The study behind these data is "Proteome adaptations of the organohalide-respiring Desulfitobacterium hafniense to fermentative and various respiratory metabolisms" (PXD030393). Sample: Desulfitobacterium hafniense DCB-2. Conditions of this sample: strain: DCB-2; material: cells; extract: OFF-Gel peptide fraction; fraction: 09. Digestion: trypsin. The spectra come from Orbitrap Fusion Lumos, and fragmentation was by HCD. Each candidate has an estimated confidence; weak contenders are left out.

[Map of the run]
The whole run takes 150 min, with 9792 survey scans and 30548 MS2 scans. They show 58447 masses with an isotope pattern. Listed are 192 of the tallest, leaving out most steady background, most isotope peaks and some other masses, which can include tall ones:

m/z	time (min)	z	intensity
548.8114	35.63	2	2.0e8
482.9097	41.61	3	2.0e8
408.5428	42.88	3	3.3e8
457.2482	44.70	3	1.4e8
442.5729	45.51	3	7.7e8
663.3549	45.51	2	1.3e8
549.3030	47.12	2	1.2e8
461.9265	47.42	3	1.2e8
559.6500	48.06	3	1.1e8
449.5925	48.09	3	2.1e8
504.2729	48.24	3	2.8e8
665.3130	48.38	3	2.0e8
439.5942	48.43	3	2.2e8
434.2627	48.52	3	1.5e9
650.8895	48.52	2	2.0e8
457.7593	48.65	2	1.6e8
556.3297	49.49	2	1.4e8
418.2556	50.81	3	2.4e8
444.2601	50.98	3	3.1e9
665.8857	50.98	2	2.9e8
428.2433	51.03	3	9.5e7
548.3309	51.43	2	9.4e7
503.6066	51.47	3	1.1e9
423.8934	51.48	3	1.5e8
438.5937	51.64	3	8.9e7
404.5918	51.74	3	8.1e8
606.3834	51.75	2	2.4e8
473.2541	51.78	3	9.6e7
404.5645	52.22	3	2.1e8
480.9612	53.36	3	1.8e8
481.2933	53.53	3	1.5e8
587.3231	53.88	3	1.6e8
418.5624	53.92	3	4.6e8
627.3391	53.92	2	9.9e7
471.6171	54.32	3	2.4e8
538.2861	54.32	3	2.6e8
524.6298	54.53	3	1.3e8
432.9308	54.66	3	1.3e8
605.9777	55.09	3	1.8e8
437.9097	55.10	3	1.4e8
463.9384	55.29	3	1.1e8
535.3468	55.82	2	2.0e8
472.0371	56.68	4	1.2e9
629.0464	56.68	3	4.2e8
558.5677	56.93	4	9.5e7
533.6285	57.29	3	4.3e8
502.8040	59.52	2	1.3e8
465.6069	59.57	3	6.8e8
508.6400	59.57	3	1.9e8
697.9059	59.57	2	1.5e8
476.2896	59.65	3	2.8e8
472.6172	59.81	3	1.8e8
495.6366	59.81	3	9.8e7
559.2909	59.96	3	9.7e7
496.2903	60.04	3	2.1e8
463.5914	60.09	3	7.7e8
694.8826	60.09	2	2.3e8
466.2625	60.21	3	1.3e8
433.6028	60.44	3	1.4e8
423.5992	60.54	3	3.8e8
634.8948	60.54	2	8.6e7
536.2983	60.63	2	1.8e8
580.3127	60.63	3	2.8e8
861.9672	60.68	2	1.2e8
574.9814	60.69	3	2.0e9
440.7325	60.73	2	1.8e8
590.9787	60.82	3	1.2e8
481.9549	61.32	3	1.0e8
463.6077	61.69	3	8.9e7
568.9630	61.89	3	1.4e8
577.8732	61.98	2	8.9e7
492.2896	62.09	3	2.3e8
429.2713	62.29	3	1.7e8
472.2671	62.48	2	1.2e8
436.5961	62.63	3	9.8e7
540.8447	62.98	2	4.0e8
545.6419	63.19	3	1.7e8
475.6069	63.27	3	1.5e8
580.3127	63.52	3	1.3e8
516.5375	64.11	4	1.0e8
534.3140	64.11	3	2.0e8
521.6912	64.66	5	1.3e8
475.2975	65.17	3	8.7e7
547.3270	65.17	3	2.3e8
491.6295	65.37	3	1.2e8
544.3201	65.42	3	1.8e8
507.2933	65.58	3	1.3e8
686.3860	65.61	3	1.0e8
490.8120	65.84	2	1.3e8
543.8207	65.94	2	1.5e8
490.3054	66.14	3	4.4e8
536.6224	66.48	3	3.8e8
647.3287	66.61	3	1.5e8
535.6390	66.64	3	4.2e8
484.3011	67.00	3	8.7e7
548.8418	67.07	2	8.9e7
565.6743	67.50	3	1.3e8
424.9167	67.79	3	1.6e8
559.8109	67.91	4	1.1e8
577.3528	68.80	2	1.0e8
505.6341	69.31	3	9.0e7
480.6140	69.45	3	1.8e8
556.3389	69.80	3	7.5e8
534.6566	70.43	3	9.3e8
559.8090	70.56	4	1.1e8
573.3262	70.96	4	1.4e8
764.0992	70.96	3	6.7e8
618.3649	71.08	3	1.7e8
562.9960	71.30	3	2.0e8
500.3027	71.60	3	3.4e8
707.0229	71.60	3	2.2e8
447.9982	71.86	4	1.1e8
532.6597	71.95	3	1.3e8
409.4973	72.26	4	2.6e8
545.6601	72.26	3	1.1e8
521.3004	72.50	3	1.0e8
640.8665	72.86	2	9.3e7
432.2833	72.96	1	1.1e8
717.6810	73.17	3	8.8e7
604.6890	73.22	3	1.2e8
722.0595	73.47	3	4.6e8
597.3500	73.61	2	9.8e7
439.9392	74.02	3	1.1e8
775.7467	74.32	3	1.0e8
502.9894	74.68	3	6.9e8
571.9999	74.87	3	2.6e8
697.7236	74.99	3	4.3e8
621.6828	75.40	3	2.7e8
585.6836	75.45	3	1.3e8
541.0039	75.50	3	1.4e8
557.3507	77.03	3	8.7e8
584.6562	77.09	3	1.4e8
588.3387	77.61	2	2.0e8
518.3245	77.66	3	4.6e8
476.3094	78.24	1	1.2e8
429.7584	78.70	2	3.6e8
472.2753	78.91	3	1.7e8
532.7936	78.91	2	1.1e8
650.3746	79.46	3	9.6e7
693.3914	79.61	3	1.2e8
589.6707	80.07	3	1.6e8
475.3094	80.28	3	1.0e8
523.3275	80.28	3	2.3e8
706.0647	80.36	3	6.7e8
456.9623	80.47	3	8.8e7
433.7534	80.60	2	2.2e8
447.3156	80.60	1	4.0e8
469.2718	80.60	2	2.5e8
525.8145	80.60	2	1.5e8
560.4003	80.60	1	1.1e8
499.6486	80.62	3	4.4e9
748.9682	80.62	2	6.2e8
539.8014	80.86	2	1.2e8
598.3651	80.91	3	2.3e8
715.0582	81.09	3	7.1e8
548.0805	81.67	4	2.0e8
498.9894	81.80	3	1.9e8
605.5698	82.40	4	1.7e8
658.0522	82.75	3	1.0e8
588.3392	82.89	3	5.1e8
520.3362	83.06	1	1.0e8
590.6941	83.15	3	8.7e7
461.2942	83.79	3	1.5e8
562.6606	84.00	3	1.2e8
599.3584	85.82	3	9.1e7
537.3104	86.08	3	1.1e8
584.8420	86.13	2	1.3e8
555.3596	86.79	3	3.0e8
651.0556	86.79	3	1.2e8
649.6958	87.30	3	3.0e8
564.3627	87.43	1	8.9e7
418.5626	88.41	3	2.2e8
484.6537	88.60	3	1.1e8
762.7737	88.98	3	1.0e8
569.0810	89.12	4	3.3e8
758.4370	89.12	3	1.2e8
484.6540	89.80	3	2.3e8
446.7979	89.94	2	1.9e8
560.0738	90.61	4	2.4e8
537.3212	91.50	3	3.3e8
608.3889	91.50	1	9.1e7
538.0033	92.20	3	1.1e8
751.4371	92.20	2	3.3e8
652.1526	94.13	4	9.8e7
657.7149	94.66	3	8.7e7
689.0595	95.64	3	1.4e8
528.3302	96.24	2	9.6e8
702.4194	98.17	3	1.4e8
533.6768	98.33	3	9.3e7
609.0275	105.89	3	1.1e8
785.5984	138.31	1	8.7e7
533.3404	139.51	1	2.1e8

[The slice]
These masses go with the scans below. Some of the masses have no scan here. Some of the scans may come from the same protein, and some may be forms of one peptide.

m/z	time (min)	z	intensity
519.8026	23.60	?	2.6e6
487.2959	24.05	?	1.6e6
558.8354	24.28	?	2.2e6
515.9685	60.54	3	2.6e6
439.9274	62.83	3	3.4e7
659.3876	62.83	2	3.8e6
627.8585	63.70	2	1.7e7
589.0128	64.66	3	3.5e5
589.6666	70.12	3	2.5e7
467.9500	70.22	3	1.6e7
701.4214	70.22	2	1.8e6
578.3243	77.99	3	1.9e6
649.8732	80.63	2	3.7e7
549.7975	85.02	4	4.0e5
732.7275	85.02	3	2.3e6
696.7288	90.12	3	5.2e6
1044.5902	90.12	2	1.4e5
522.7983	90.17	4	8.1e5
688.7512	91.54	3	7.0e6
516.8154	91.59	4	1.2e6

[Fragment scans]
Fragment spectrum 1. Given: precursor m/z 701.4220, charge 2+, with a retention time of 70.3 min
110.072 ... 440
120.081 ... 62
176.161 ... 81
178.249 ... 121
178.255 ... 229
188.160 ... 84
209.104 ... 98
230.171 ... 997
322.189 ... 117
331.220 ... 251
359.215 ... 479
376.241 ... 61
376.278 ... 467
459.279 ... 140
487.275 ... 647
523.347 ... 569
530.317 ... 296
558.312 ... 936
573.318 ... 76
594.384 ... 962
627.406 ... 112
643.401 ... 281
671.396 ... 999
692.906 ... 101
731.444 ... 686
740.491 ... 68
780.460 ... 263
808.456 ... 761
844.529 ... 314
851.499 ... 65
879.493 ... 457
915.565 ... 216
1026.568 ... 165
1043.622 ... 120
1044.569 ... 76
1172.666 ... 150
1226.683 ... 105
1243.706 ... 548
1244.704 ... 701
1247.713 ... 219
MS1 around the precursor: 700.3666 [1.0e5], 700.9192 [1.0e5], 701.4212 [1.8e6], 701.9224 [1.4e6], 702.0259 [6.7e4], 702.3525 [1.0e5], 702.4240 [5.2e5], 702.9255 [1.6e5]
Matched peaks:
376.28 y1
523.35 y2
594.38 y3
731.44 y4
844.53 y5
915.57 y6
1043.62 y7
359.22 b1
487.28 b2
558.31 b3
671.40 b4
808.46 b5
879.49 b6
1026.57 b7
331.22 a1
459.28 a2
530.32 a3
643.40 a4
780.46 a5
851.50 a6
692.91 p-NH3(2+)
209.10 internal HA
322.19 internal ALH
110.07 Imm-H
120.08 Imm-F
230.17 whole tag
Call: (tmt)-EQALHAFK(tmt), 99%
Source protein: DEAD/DEAH box helicase domain protein (Dhaf_1595, B8FPB9)

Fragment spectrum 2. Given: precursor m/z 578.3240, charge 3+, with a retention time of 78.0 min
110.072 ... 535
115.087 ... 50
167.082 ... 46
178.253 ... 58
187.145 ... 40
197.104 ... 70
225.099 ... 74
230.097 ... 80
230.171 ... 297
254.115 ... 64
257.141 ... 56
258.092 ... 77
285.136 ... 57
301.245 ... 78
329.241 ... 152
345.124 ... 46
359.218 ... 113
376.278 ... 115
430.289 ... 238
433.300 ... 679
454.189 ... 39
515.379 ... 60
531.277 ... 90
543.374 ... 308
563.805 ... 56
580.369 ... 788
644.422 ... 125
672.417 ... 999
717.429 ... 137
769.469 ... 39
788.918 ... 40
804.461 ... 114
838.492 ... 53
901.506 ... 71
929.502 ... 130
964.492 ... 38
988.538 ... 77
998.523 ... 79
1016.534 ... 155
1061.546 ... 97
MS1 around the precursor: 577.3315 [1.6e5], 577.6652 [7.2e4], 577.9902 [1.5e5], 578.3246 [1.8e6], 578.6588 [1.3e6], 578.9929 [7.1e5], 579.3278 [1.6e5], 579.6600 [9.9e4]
Matched peaks:
376.28 y1
433.30 y2
580.37 y3
717.43 y4
359.22 y4(2+)
804.46 y5
964.49 y6
1061.55 y7
531.28 y7(2+)
329.24 b1
430.29 b2
543.37 b3
672.42 b4
769.47 b5
929.50 b6
1016.53 b7
998.52 b7-H2O
301.25 a1
515.38 a3
644.42 a4
901.51 a6
988.54 a7
197.10 internal SH-CO
225.10 internal SH
230.10 internal PC(cam)-CO
257.14 internal HF-CO
258.09 internal PC(cam)
285.14 internal HF
345.12 internal PC(cam)S
110.07 Imm-H
230.17 whole tag
Call: (tmt)-VTLEPC(cam)SHFGK(tmt), 99%
Source protein: Riboflavin biosynthesis protein RibD (Dhaf_2808, B8FXB3)

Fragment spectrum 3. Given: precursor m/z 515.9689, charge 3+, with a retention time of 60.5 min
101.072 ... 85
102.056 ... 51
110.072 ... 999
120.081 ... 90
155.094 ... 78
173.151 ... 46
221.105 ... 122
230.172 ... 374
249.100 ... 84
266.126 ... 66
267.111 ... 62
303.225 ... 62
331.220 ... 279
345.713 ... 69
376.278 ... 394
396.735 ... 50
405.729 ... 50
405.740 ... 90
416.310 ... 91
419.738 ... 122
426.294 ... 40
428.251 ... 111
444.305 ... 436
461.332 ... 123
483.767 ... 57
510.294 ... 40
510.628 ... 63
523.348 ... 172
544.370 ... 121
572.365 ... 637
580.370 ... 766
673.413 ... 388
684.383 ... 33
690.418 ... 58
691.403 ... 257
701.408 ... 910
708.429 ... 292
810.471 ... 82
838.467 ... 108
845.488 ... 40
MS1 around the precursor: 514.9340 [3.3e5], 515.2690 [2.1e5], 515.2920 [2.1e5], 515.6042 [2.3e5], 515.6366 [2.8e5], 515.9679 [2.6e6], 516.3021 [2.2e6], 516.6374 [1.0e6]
Matched peaks:
376.28 y1
523.35 y2
580.37 y3
708.43 y4
845.49 y5
331.22 b1
444.31 b2
572.37 b3
701.41 b4
838.47 b5
419.74 b5(2+)
483.77 b6(2+)
690.42 y4-H2O
691.40 y4-NH3
426.29 b2-H2O
684.38 b4-NH3
303.23 a1
416.31 a2
544.37 a3
673.41 a4
810.47 a5
510.29 p-NH3(3+)
249.10 internal EH-H2O
266.13 internal HQ
267.11 internal EH
101.07 Imm-Q
102.06 Imm-E
110.07 Imm-H
120.08 Imm-F
230.17 whole tag
510.63 p-NH3(3+) isotope
Call: (tmt)-TIQEHQGFK(tmt), 99%
Source protein: Uncharacterized protein (Dhaf_2896, B8FYJ6)

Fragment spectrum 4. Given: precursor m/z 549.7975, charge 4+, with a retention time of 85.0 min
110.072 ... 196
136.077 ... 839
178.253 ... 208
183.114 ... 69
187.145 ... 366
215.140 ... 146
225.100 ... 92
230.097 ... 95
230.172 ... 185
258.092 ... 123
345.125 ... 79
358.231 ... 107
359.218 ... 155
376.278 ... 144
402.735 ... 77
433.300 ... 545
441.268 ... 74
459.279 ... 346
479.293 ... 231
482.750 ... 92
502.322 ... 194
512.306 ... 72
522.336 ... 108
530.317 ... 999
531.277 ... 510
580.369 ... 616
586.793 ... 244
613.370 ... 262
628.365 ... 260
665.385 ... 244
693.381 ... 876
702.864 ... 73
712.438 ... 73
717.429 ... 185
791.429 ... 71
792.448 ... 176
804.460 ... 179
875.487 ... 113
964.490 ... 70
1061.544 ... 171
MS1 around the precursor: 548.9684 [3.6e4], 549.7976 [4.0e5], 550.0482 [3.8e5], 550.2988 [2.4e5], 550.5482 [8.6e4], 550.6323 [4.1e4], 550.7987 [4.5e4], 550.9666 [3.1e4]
Against scan 2, the neutral mass is about 463.21 Da heavier. The peaks in common include scan 2's y2, y3, y4, y4(2+), y5, y6, y7 and y7(2+). Shifted by that mass: scan 2's b1 to 792.45 (b6 here).
Matched peaks:
376.28 y1
433.30 y2
580.37 y3
717.43 y4
359.22 y4(2+)
804.46 y5
402.74 y5(2+)
964.49 y6
482.75 y6(2+)
1061.54 y7
531.28 y7(2+)
702.86 y10(2+)
358.23 b2
459.28 b3
530.32 b4
693.38 b5
792.45 b6
586.79 y8-H2O(2+)
441.27 b3-H2O
512.31 b4-H2O
875.49 b7-H2O
502.32 a4
665.39 a5
187.15 internal TL-CO
215.14 internal TL
225.10 internal SH
230.10 internal PC(cam)-CO
258.09 internal PC(cam)
345.13 internal PC(cam)S
110.07 Imm-H
136.08 Imm-Y
230.17 whole tag
Call: (tmt)-GATAYVTLEPC(cam)SHFGK(tmt), 99%
Source protein: Riboflavin biosynthesis protein RibD (Dhaf_2808, B8FXB3)

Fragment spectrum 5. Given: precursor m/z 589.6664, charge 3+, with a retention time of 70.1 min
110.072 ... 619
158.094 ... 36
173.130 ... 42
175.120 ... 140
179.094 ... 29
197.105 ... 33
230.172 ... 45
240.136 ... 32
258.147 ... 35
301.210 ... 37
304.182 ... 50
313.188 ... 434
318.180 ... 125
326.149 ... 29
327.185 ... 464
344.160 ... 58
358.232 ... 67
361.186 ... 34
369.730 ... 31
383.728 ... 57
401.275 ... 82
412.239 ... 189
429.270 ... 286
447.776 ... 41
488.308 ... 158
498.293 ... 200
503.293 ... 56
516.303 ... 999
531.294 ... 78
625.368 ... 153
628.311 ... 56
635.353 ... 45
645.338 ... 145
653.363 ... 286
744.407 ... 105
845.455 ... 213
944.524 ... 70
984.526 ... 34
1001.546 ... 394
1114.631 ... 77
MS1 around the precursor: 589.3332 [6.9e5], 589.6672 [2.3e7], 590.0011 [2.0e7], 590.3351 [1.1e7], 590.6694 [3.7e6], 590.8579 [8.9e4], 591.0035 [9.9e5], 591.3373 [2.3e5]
Matched peaks:
175.12 y1
361.19 y3
531.29 y5
645.34 y6
744.41 y7
845.46 y8
944.52 y9
1001.55 y10
1114.63 y11
301.21 b1
358.23 b2
429.27 b3
516.30 b4
653.36 b5
327.19 b5(2+)
383.73 b6(2+)
412.24 b7(2+)
158.09 y1-NH3
344.16 y3-NH3
628.31 y6-NH3
984.53 y10-NH3
498.29 b4-H2O
635.35 b5-H2O
318.18 b5-H2O(2+)
503.29 b9-H2O(2+)
401.28 a3
488.31 a4
625.37 a5
240.14 internal GVT-H2O
258.15 internal GVT
110.07 Imm-H
230.17 whole tag
Call: (tmt)-AGASHIGVTVNGLGER, 99%
Source protein: Homocitrate synthase (Dhaf_1522, B8FP49)

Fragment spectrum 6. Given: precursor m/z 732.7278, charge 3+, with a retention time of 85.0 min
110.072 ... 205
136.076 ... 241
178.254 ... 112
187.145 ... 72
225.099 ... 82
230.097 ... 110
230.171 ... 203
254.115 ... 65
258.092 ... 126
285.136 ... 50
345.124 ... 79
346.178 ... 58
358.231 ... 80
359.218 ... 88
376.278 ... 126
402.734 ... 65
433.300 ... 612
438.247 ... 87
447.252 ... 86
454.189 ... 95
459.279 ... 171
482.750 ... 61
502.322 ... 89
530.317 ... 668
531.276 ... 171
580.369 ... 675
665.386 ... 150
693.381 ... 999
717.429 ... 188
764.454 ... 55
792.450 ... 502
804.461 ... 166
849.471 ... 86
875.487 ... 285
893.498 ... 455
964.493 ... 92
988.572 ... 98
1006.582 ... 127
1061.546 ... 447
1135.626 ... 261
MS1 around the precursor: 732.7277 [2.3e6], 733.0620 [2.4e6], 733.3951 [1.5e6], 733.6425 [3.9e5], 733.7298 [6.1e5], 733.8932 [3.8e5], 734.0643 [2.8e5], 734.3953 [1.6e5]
Same neutral mass as scan 4, in a different charge state and at about the same time. Recurring here: that scan's y4, y4(2+), y5, y5(2+), y6, y6(2+), y7 and y7(2+).
Matched peaks:
376.28 y1
433.30 y2
580.37 y3
717.43 y4
359.22 y4(2+)
804.46 y5
402.73 y5(2+)
964.49 y6
482.75 y6(2+)
1061.55 y7
531.28 y7(2+)
358.23 b2
459.28 b3
530.32 b4
693.38 b5
792.45 b6
893.50 b7
1006.58 b8
1135.63 b9
875.49 b7-H2O
988.57 b8-H2O
502.32 a4
665.39 a5
764.45 a6
225.10 internal SH
230.10 internal PC(cam)-CO
258.09 internal PC(cam)
285.14 internal HF
345.12 internal PC(cam)S
110.07 Imm-H
136.08 Imm-Y
230.17 whole tag
Call: (tmt)-GATAYVTLEPC(cam)SHFGK(tmt), 99%
Source protein: Riboflavin biosynthesis protein RibD (Dhaf_2808, B8FXB3)

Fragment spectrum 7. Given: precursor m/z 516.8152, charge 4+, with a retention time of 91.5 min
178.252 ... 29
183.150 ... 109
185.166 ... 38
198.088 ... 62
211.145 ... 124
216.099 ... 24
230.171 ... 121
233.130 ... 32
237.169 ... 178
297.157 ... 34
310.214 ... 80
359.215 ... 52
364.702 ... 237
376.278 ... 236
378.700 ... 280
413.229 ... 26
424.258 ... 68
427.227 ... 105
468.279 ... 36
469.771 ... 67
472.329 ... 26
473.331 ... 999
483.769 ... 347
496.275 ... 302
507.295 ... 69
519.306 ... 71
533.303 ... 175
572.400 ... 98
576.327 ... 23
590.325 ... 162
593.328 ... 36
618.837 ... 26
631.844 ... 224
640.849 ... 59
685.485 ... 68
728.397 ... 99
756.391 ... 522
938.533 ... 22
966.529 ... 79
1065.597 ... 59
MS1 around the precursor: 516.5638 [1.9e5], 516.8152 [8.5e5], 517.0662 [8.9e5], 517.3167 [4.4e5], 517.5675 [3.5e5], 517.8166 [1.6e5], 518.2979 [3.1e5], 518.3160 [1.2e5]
Matched peaks:
376.28 y1
473.33 y2
237.17 y2(2+)
572.40 y3
685.49 y4
359.22 b1
496.28 b2
593.33 b3
756.39 b4
378.70 b4(2+)
427.23 b5(2+)
966.53 b6
483.77 b6(2+)
1065.60 b7
533.30 b7(2+)
590.33 b8(2+)
640.85 b9(2+)
631.84 b9-H2O(2+)
468.28 a2
728.40 a4
938.53 a6
183.15 internal PL-CO
198.09 internal NT-H2O
211.15 internal PL
216.10 internal NT
310.21 internal PLV
424.26 internal PLVN
230.17 whole tag
Call: (tmt)-EHPYPLVNTVIVPK(tmt), 99%
Source protein: DEAD/DEAH box helicase domain protein (Dhaf_1595, B8FPB9)

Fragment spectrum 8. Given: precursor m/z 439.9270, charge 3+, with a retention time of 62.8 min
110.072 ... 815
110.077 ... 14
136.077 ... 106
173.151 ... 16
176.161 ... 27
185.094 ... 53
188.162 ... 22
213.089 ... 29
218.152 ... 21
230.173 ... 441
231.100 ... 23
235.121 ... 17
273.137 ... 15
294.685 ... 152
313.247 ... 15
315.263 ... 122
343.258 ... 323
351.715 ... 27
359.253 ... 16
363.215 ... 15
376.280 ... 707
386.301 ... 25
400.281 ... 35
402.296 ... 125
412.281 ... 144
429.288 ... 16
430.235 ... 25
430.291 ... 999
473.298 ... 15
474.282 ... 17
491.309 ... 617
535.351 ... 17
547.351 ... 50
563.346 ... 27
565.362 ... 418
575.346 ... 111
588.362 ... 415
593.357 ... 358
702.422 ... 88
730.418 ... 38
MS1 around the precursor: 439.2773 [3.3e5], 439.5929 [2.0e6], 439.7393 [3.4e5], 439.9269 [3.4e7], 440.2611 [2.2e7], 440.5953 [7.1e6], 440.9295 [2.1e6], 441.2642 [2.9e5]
Matched peaks:
376.28 y1
491.31 y2
588.36 y3
294.69 y3(2+)
363.22 y4(2+)
343.26 b1
430.29 b2
593.36 b3
730.42 b4
359.25 y1-NH3
473.30 y2-H2O
474.28 y2-NH3
412.28 b2-H2O
575.35 b3-H2O
315.26 a1
402.30 a2
565.36 a3
702.42 a4
185.09 internal PD-CO
213.09 internal PD
235.12 internal HP
110.07 Imm-H
136.08 Imm-Y
230.17 whole tag
Call: (tmt)-LSYHPDK(tmt), 99%
Source protein: Phosphatidylglycerol lysyltransferase C-terminal domain-containing protein (Dhaf_2382, B8FTH7)

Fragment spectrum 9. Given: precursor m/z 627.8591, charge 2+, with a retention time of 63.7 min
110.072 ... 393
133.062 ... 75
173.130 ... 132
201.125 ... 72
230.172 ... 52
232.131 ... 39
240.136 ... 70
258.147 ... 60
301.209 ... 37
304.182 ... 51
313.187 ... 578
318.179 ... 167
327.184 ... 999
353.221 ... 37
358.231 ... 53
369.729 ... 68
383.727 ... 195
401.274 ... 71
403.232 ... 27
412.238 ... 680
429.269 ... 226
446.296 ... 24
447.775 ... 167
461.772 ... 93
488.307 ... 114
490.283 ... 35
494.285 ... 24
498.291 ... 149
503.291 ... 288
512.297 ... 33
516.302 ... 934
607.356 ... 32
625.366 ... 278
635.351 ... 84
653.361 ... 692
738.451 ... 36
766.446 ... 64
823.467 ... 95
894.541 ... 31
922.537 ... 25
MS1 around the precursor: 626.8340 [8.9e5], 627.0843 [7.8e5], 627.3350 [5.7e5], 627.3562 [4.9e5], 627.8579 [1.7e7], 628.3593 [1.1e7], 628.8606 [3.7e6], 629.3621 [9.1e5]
Relative to scan 5, the neutral mass is about 512.27 Da lighter. The peaks in common include that scan's b1, b2, b3, b4, b5, b5(2+), b6(2+) and b7(2+). Shifted by that mass: that scan's y6 to 133.06 (y1 here), y7 to 232.13 (y2 here).
Matched peaks:
133.06 y1
232.13 y2
301.21 b1
358.23 b2
429.27 b3
516.30 b4
653.36 b5
327.18 b5(2+)
766.45 b6
383.73 b6(2+)
823.47 b7
412.24 b7(2+)
922.54 b8
461.77 b8(2+)
512.30 b9(2+)
498.29 b4-H2O
635.35 b5-H2O
318.18 b5-H2O(2+)
403.23 b7-H2O(2+)
503.29 b9-H2O(2+)
401.27 a3
488.31 a4
625.37 a5
738.45 a6
894.54 a8
173.13 internal VT-CO
201.13 internal VT
240.14 internal GVT-H2O
258.15 internal GVT
110.07 Imm-H
230.17 whole tag
Call: (tmt)-AGASHIGVTVN, 99%
Source protein: Homocitrate synthase (Dhaf_1522, B8FP49)

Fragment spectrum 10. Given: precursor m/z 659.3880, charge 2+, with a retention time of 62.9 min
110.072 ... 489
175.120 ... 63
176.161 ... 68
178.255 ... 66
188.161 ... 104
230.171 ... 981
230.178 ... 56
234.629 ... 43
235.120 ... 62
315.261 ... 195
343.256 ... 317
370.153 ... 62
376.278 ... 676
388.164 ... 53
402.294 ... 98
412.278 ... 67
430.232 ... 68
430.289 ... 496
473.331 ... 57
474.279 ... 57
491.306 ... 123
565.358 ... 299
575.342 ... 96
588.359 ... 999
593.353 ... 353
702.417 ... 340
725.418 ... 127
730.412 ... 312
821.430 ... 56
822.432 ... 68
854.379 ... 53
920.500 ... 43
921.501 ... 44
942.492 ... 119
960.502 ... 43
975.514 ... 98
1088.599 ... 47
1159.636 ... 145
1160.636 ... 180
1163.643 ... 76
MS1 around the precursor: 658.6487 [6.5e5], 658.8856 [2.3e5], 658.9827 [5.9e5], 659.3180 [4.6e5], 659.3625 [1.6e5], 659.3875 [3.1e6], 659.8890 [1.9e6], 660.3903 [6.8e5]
The same neutral mass as scan 8, at another charge and at about the same time. Recurring here: scan 8's b1, b2, b3, b4, y1, y2 and y3.
Matched peaks:
376.28 y1
491.31 y2
588.36 y3
725.42 y4
975.51 y6
343.26 b1
430.29 b2
593.35 b3
730.41 b4
942.49 b6
474.28 y2-NH3
412.28 b2-H2O
575.34 b3-H2O
315.26 a1
402.29 a2
565.36 a3
702.42 a4
235.12 internal HP
370.15 internal SYH-H2O
388.16 internal SYH
110.07 Imm-H
230.17 whole tag
Call: (tmt)-LSYHPDK(tmt), 99%
Source protein: Phosphatidylglycerol lysyltransferase C-terminal domain-containing protein (Dhaf_2382, B8FTH7)

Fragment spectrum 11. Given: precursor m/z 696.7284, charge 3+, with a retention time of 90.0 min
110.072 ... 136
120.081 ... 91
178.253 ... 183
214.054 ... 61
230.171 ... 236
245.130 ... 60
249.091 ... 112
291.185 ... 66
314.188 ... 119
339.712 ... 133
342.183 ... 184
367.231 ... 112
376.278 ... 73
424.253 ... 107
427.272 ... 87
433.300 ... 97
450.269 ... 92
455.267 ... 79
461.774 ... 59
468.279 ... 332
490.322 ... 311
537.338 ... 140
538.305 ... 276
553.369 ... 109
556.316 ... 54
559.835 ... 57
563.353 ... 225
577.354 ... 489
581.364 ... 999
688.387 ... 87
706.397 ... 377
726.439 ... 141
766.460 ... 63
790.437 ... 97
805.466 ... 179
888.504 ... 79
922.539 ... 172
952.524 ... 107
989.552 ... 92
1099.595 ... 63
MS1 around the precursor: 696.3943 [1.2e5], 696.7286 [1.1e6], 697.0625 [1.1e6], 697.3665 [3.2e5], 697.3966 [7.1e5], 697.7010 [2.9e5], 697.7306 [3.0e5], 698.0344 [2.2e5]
Matched peaks:
376.28 y1
433.30 y2
490.32 y3
577.35 y4
706.40 y5
805.47 y6
367.23 b1
468.28 b2
581.36 b3
291.19 b3(2+)
339.71 b4(2+)
922.54 b6
461.77 b6(2+)
688.39 y5-H2O
888.50 y7-CH4SO
989.55 y8-CH4SO
450.27 b2-H2O
563.35 b3-H2O
559.84 b8-H2O(2+)
553.37 a3
245.13 internal PF
249.09 internal TM(ox)
342.18 internal PPF
455.27 internal IPPF
556.32 internal PPFIT
110.07 Imm-H
120.08 Imm-F
230.17 whole tag
Call: (tmt)-HTIPPFITM(ox)VESGGK(tmt), 99%
Source protein: PEGA domain-containing protein (Dhaf_4294, B8FUM9)

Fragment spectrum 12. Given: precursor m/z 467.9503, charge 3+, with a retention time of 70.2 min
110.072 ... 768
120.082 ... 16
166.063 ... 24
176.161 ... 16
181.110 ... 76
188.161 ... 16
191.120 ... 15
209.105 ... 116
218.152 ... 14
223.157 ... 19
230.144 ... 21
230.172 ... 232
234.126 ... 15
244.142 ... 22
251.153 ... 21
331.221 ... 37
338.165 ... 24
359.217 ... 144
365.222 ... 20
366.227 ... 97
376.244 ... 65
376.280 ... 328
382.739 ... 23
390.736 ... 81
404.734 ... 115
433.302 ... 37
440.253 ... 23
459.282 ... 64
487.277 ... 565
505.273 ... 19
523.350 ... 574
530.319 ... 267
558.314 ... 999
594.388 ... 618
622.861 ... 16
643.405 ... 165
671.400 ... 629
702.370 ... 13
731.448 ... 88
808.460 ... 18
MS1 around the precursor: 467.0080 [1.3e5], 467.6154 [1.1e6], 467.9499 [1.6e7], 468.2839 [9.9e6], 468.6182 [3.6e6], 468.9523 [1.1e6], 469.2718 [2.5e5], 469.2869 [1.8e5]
The same neutral mass as scan 1, in a different charge state and at about the same time. Recurring here: scan 1's b2, b3, b4, b5, y1, y2, y3 and y4.
Matched peaks:
376.28 y1
523.35 y2
594.39 y3
731.45 y4
366.23 y4(2+)
359.22 b1
487.28 b2
558.31 b3
671.40 b4
808.46 b5
404.73 b5(2+)
440.25 b6(2+)
505.27 b7-NH3(2+)
331.22 a1
459.28 a2
530.32 a3
643.41 a4
181.11 internal HA-CO
209.11 internal HA
223.16 internal LH-CO
251.15 internal LH
110.07 Imm-H
120.08 Imm-F
230.17 whole tag
Call: (tmt)-EQALHAFK(tmt), 99%
Source protein: DEAD/DEAH box helicase domain protein (Dhaf_1595, B8FPB9)

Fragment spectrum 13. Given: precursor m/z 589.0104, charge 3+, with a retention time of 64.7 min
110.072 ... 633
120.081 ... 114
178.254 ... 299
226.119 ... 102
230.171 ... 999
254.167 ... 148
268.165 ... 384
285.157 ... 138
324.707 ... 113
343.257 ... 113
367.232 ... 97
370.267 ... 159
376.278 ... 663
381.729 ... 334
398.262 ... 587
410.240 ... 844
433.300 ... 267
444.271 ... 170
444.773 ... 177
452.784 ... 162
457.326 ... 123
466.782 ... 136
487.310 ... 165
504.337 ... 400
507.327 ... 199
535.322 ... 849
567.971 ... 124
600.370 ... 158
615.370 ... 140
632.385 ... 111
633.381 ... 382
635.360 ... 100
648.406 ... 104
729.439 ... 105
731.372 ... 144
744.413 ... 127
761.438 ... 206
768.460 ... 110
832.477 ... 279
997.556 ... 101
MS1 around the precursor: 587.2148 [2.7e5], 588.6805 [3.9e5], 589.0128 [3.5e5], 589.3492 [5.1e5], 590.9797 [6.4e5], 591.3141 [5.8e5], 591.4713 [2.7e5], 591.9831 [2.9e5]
Matched peaks:
376.28 y1
600.37 y3
768.46 y5
343.26 b1
729.44 b5
997.56 b8
110.07 Imm-H
230.17 whole tag
Call: (tmt)-IVTEGPGNPASHK(tmt), 90%
Source protein: Tyrosine--tRNA ligase (tyrS, B8FP71)

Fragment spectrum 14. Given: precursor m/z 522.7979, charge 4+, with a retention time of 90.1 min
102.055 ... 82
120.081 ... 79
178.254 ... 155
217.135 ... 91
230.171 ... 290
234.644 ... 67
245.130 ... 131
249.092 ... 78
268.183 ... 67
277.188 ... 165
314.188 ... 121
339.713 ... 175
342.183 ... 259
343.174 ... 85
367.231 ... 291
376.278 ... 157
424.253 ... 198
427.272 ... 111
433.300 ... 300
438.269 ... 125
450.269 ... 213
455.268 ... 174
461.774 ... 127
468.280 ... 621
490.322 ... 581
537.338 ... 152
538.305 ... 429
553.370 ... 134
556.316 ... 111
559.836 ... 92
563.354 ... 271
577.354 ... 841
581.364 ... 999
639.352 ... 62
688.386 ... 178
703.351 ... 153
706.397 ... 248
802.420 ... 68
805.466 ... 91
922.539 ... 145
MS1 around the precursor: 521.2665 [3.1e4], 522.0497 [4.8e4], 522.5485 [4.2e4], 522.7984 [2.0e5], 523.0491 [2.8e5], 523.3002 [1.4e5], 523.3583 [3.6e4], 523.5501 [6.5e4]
Same neutral mass as scan 11, in a different charge state and at about the same time. The peaks in common include scan 11's b6, b6(2+), y1, y2, y3, y4, y5 and y6.
Matched peaks:
376.28 y1
433.30 y2
490.32 y3
577.35 y4
706.40 y5
805.47 y6
367.23 b1
468.28 b2
234.64 b2(2+)
581.36 b3
339.71 b4(2+)
922.54 b6
461.77 b6(2+)
688.39 y5-H2O
450.27 b2-H2O
563.35 b3-H2O
559.84 b8-H2O(2+)
553.37 a3
217.14 internal PF-CO
245.13 internal PF
249.09 internal TM(ox)
342.18 internal PPF
455.27 internal IPPF
556.32 internal PPFIT
703.35 internal PPFITM(ox)
102.06 Imm-E
120.08 Imm-F
230.17 whole tag
Call: (tmt)-HTIPPFITM(ox)VESGGK(tmt), 99%
Source protein: PEGA domain-containing protein (Dhaf_4294, B8FUM9)

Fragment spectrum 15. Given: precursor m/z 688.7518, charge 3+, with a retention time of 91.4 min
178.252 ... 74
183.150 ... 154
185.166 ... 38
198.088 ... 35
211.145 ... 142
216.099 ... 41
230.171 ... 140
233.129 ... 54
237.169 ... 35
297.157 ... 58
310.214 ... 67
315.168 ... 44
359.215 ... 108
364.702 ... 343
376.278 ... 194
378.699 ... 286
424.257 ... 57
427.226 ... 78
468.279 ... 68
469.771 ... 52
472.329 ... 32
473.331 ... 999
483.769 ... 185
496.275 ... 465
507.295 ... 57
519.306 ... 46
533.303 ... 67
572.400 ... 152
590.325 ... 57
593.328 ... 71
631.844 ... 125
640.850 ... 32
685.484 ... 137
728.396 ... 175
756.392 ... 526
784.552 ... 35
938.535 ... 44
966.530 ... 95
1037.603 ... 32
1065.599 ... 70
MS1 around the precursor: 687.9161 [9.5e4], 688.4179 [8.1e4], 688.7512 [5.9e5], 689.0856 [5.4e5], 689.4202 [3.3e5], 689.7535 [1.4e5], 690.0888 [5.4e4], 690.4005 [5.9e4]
Same neutral mass as scan 7, in a different charge state and at about the same time. The peaks in common include scan 7's b7(2+), b8(2+), b9(2+), y1, y2, y2(2+), y3 and y4.
Matched peaks:
376.28 y1
473.33 y2
237.17 y2(2+)
572.40 y3
685.48 y4
784.55 y5
359.22 b1
496.28 b2
593.33 b3
756.39 b4
378.70 b4(2+)
427.23 b5(2+)
966.53 b6
483.77 b6(2+)
1065.60 b7
533.30 b7(2+)
590.33 b8(2+)
640.85 b9(2+)
631.84 b9-H2O(2+)
468.28 a2
728.40 a4
938.54 a6
1037.60 a7
183.15 internal PL-CO
198.09 internal NT-H2O
211.15 internal PL
216.10 internal NT
297.16 internal VNT-H2O
310.21 internal PLV
315.17 internal VNT
424.26 internal PLVN
230.17 whole tag
Call: (tmt)-EHPYPLVNTVIVPK(tmt), 99%
Source protein: DEAD/DEAH box helicase domain protein (Dhaf_1595, B8FPB9)

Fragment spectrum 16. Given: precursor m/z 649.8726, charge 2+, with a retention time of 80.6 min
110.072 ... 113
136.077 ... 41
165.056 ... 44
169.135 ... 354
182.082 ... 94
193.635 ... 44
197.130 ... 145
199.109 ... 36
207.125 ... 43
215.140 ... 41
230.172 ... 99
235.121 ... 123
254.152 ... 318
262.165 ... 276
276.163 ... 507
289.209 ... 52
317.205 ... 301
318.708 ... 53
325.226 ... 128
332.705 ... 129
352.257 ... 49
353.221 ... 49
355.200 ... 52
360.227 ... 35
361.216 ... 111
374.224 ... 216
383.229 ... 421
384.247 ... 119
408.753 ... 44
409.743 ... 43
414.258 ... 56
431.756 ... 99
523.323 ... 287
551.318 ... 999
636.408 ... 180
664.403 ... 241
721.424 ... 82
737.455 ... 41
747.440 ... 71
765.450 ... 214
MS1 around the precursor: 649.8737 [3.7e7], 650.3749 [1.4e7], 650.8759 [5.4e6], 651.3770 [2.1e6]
Matched peaks:
182.08 y1
317.21 b1
414.26 b2
551.32 b3
664.40 b4
765.45 b5
383.23 b5(2+)
431.76 b6(2+)
747.44 b5-H2O
374.22 b5-H2O(2+)
289.21 a1
523.32 a3
636.41 a4
737.46 a5
169.14 internal PV-CO
197.13 internal PV
199.11 internal TP
207.13 internal PH-CO
215.14 internal IT
235.12 internal PH
254.15 internal PVG
353.22 internal PVGV
355.20 internal TPVG
110.07 Imm-H
136.08 Imm-Y
230.17 whole tag
Call: (tmt)-SPHITPVGVY, 99%
Source protein: Alanine racemase (Dhaf_4842, B8FZ85)

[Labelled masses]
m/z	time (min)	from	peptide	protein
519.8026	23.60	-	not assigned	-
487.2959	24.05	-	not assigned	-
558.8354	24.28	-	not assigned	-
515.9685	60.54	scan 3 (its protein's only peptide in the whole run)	(tmt)-TIQEHQGFK(tmt)	Uncharacterized protein (B8FYJ6) (rests on one peptide)
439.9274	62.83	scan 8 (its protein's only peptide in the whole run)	(tmt)-LSYHPDK(tmt)	Phosphatidylglycerol lysyltransferase C-terminal domain-containing protein (B8FTH7) (rests on one peptide)
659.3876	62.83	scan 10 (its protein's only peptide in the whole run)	(tmt)-LSYHPDK(tmt)	Phosphatidylglycerol lysyltransferase C-terminal domain-containing protein (B8FTH7) (rests on one peptide)
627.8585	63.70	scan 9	(tmt)-AGASHIGVTVN	Homocitrate synthase (B8FP49)
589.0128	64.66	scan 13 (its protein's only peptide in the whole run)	(tmt)-IVTEGPGNPASHK(tmt)	tyrS (rests on one peptide)
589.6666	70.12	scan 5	(tmt)-AGASHIGVTVNGLGER	Homocitrate synthase (B8FP49)
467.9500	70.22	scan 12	(tmt)-EQALHAFK(tmt)	DEAD/DEAH box helicase domain protein (B8FPB9)
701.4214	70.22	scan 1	(tmt)-EQALHAFK(tmt)	DEAD/DEAH box helicase domain protein (B8FPB9)
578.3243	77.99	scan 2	(tmt)-VTLEPC(cam)SHFGK(tmt)	Riboflavin biosynthesis protein RibD (B8FXB3)
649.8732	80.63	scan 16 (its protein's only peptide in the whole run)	(tmt)-SPHITPVGVY	Alanine racemase (B8FZ85) (rests on one peptide)
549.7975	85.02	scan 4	(tmt)-GATAYVTLEPC(cam)SHFGK(tmt)	Riboflavin biosynthesis protein RibD (B8FXB3)
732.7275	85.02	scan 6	(tmt)-GATAYVTLEPC(cam)SHFGK(tmt)	Riboflavin biosynthesis protein RibD (B8FXB3)
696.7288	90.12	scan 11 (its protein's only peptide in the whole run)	(tmt)-HTIPPFITM(ox)VESGGK(tmt)	PEGA domain-containing protein (B8FUM9) (rests on one peptide)
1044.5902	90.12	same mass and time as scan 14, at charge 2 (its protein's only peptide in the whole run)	(tmt)-HTIPPFITM(ox)VESGGK(tmt)	PEGA domain-containing protein (B8FUM9) (rests on one peptide)
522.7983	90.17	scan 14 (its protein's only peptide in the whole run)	(tmt)-HTIPPFITM(ox)VESGGK(tmt)	PEGA domain-containing protein (B8FUM9) (rests on one peptide)
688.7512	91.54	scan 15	(tmt)-EHPYPLVNTVIVPK(tmt)	DEAD/DEAH box helicase domain protein (B8FPB9)
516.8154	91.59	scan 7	(tmt)-EHPYPLVNTVIVPK(tmt)	DEAD/DEAH box helicase domain protein (B8FPB9)

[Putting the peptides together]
- Scans 1, 7, 12 and 15: 2 peptides of DEAD/DEAH box helicase domain protein (Dhaf_1595, B8FPB9). These scans cover residues 288-295 and 376-389 of its 428 residues.
- Scans 2, 4 and 6: 2 peptides of Riboflavin biosynthesis protein RibD (Dhaf_2808, B8FXB3). These scans cover residues 66-81 of its 365 residues.
- Scans 5 and 9: 2 peptides of Homocitrate synthase (Dhaf_1522, B8FP49). These scans cover residues 213-228 of its 387 residues.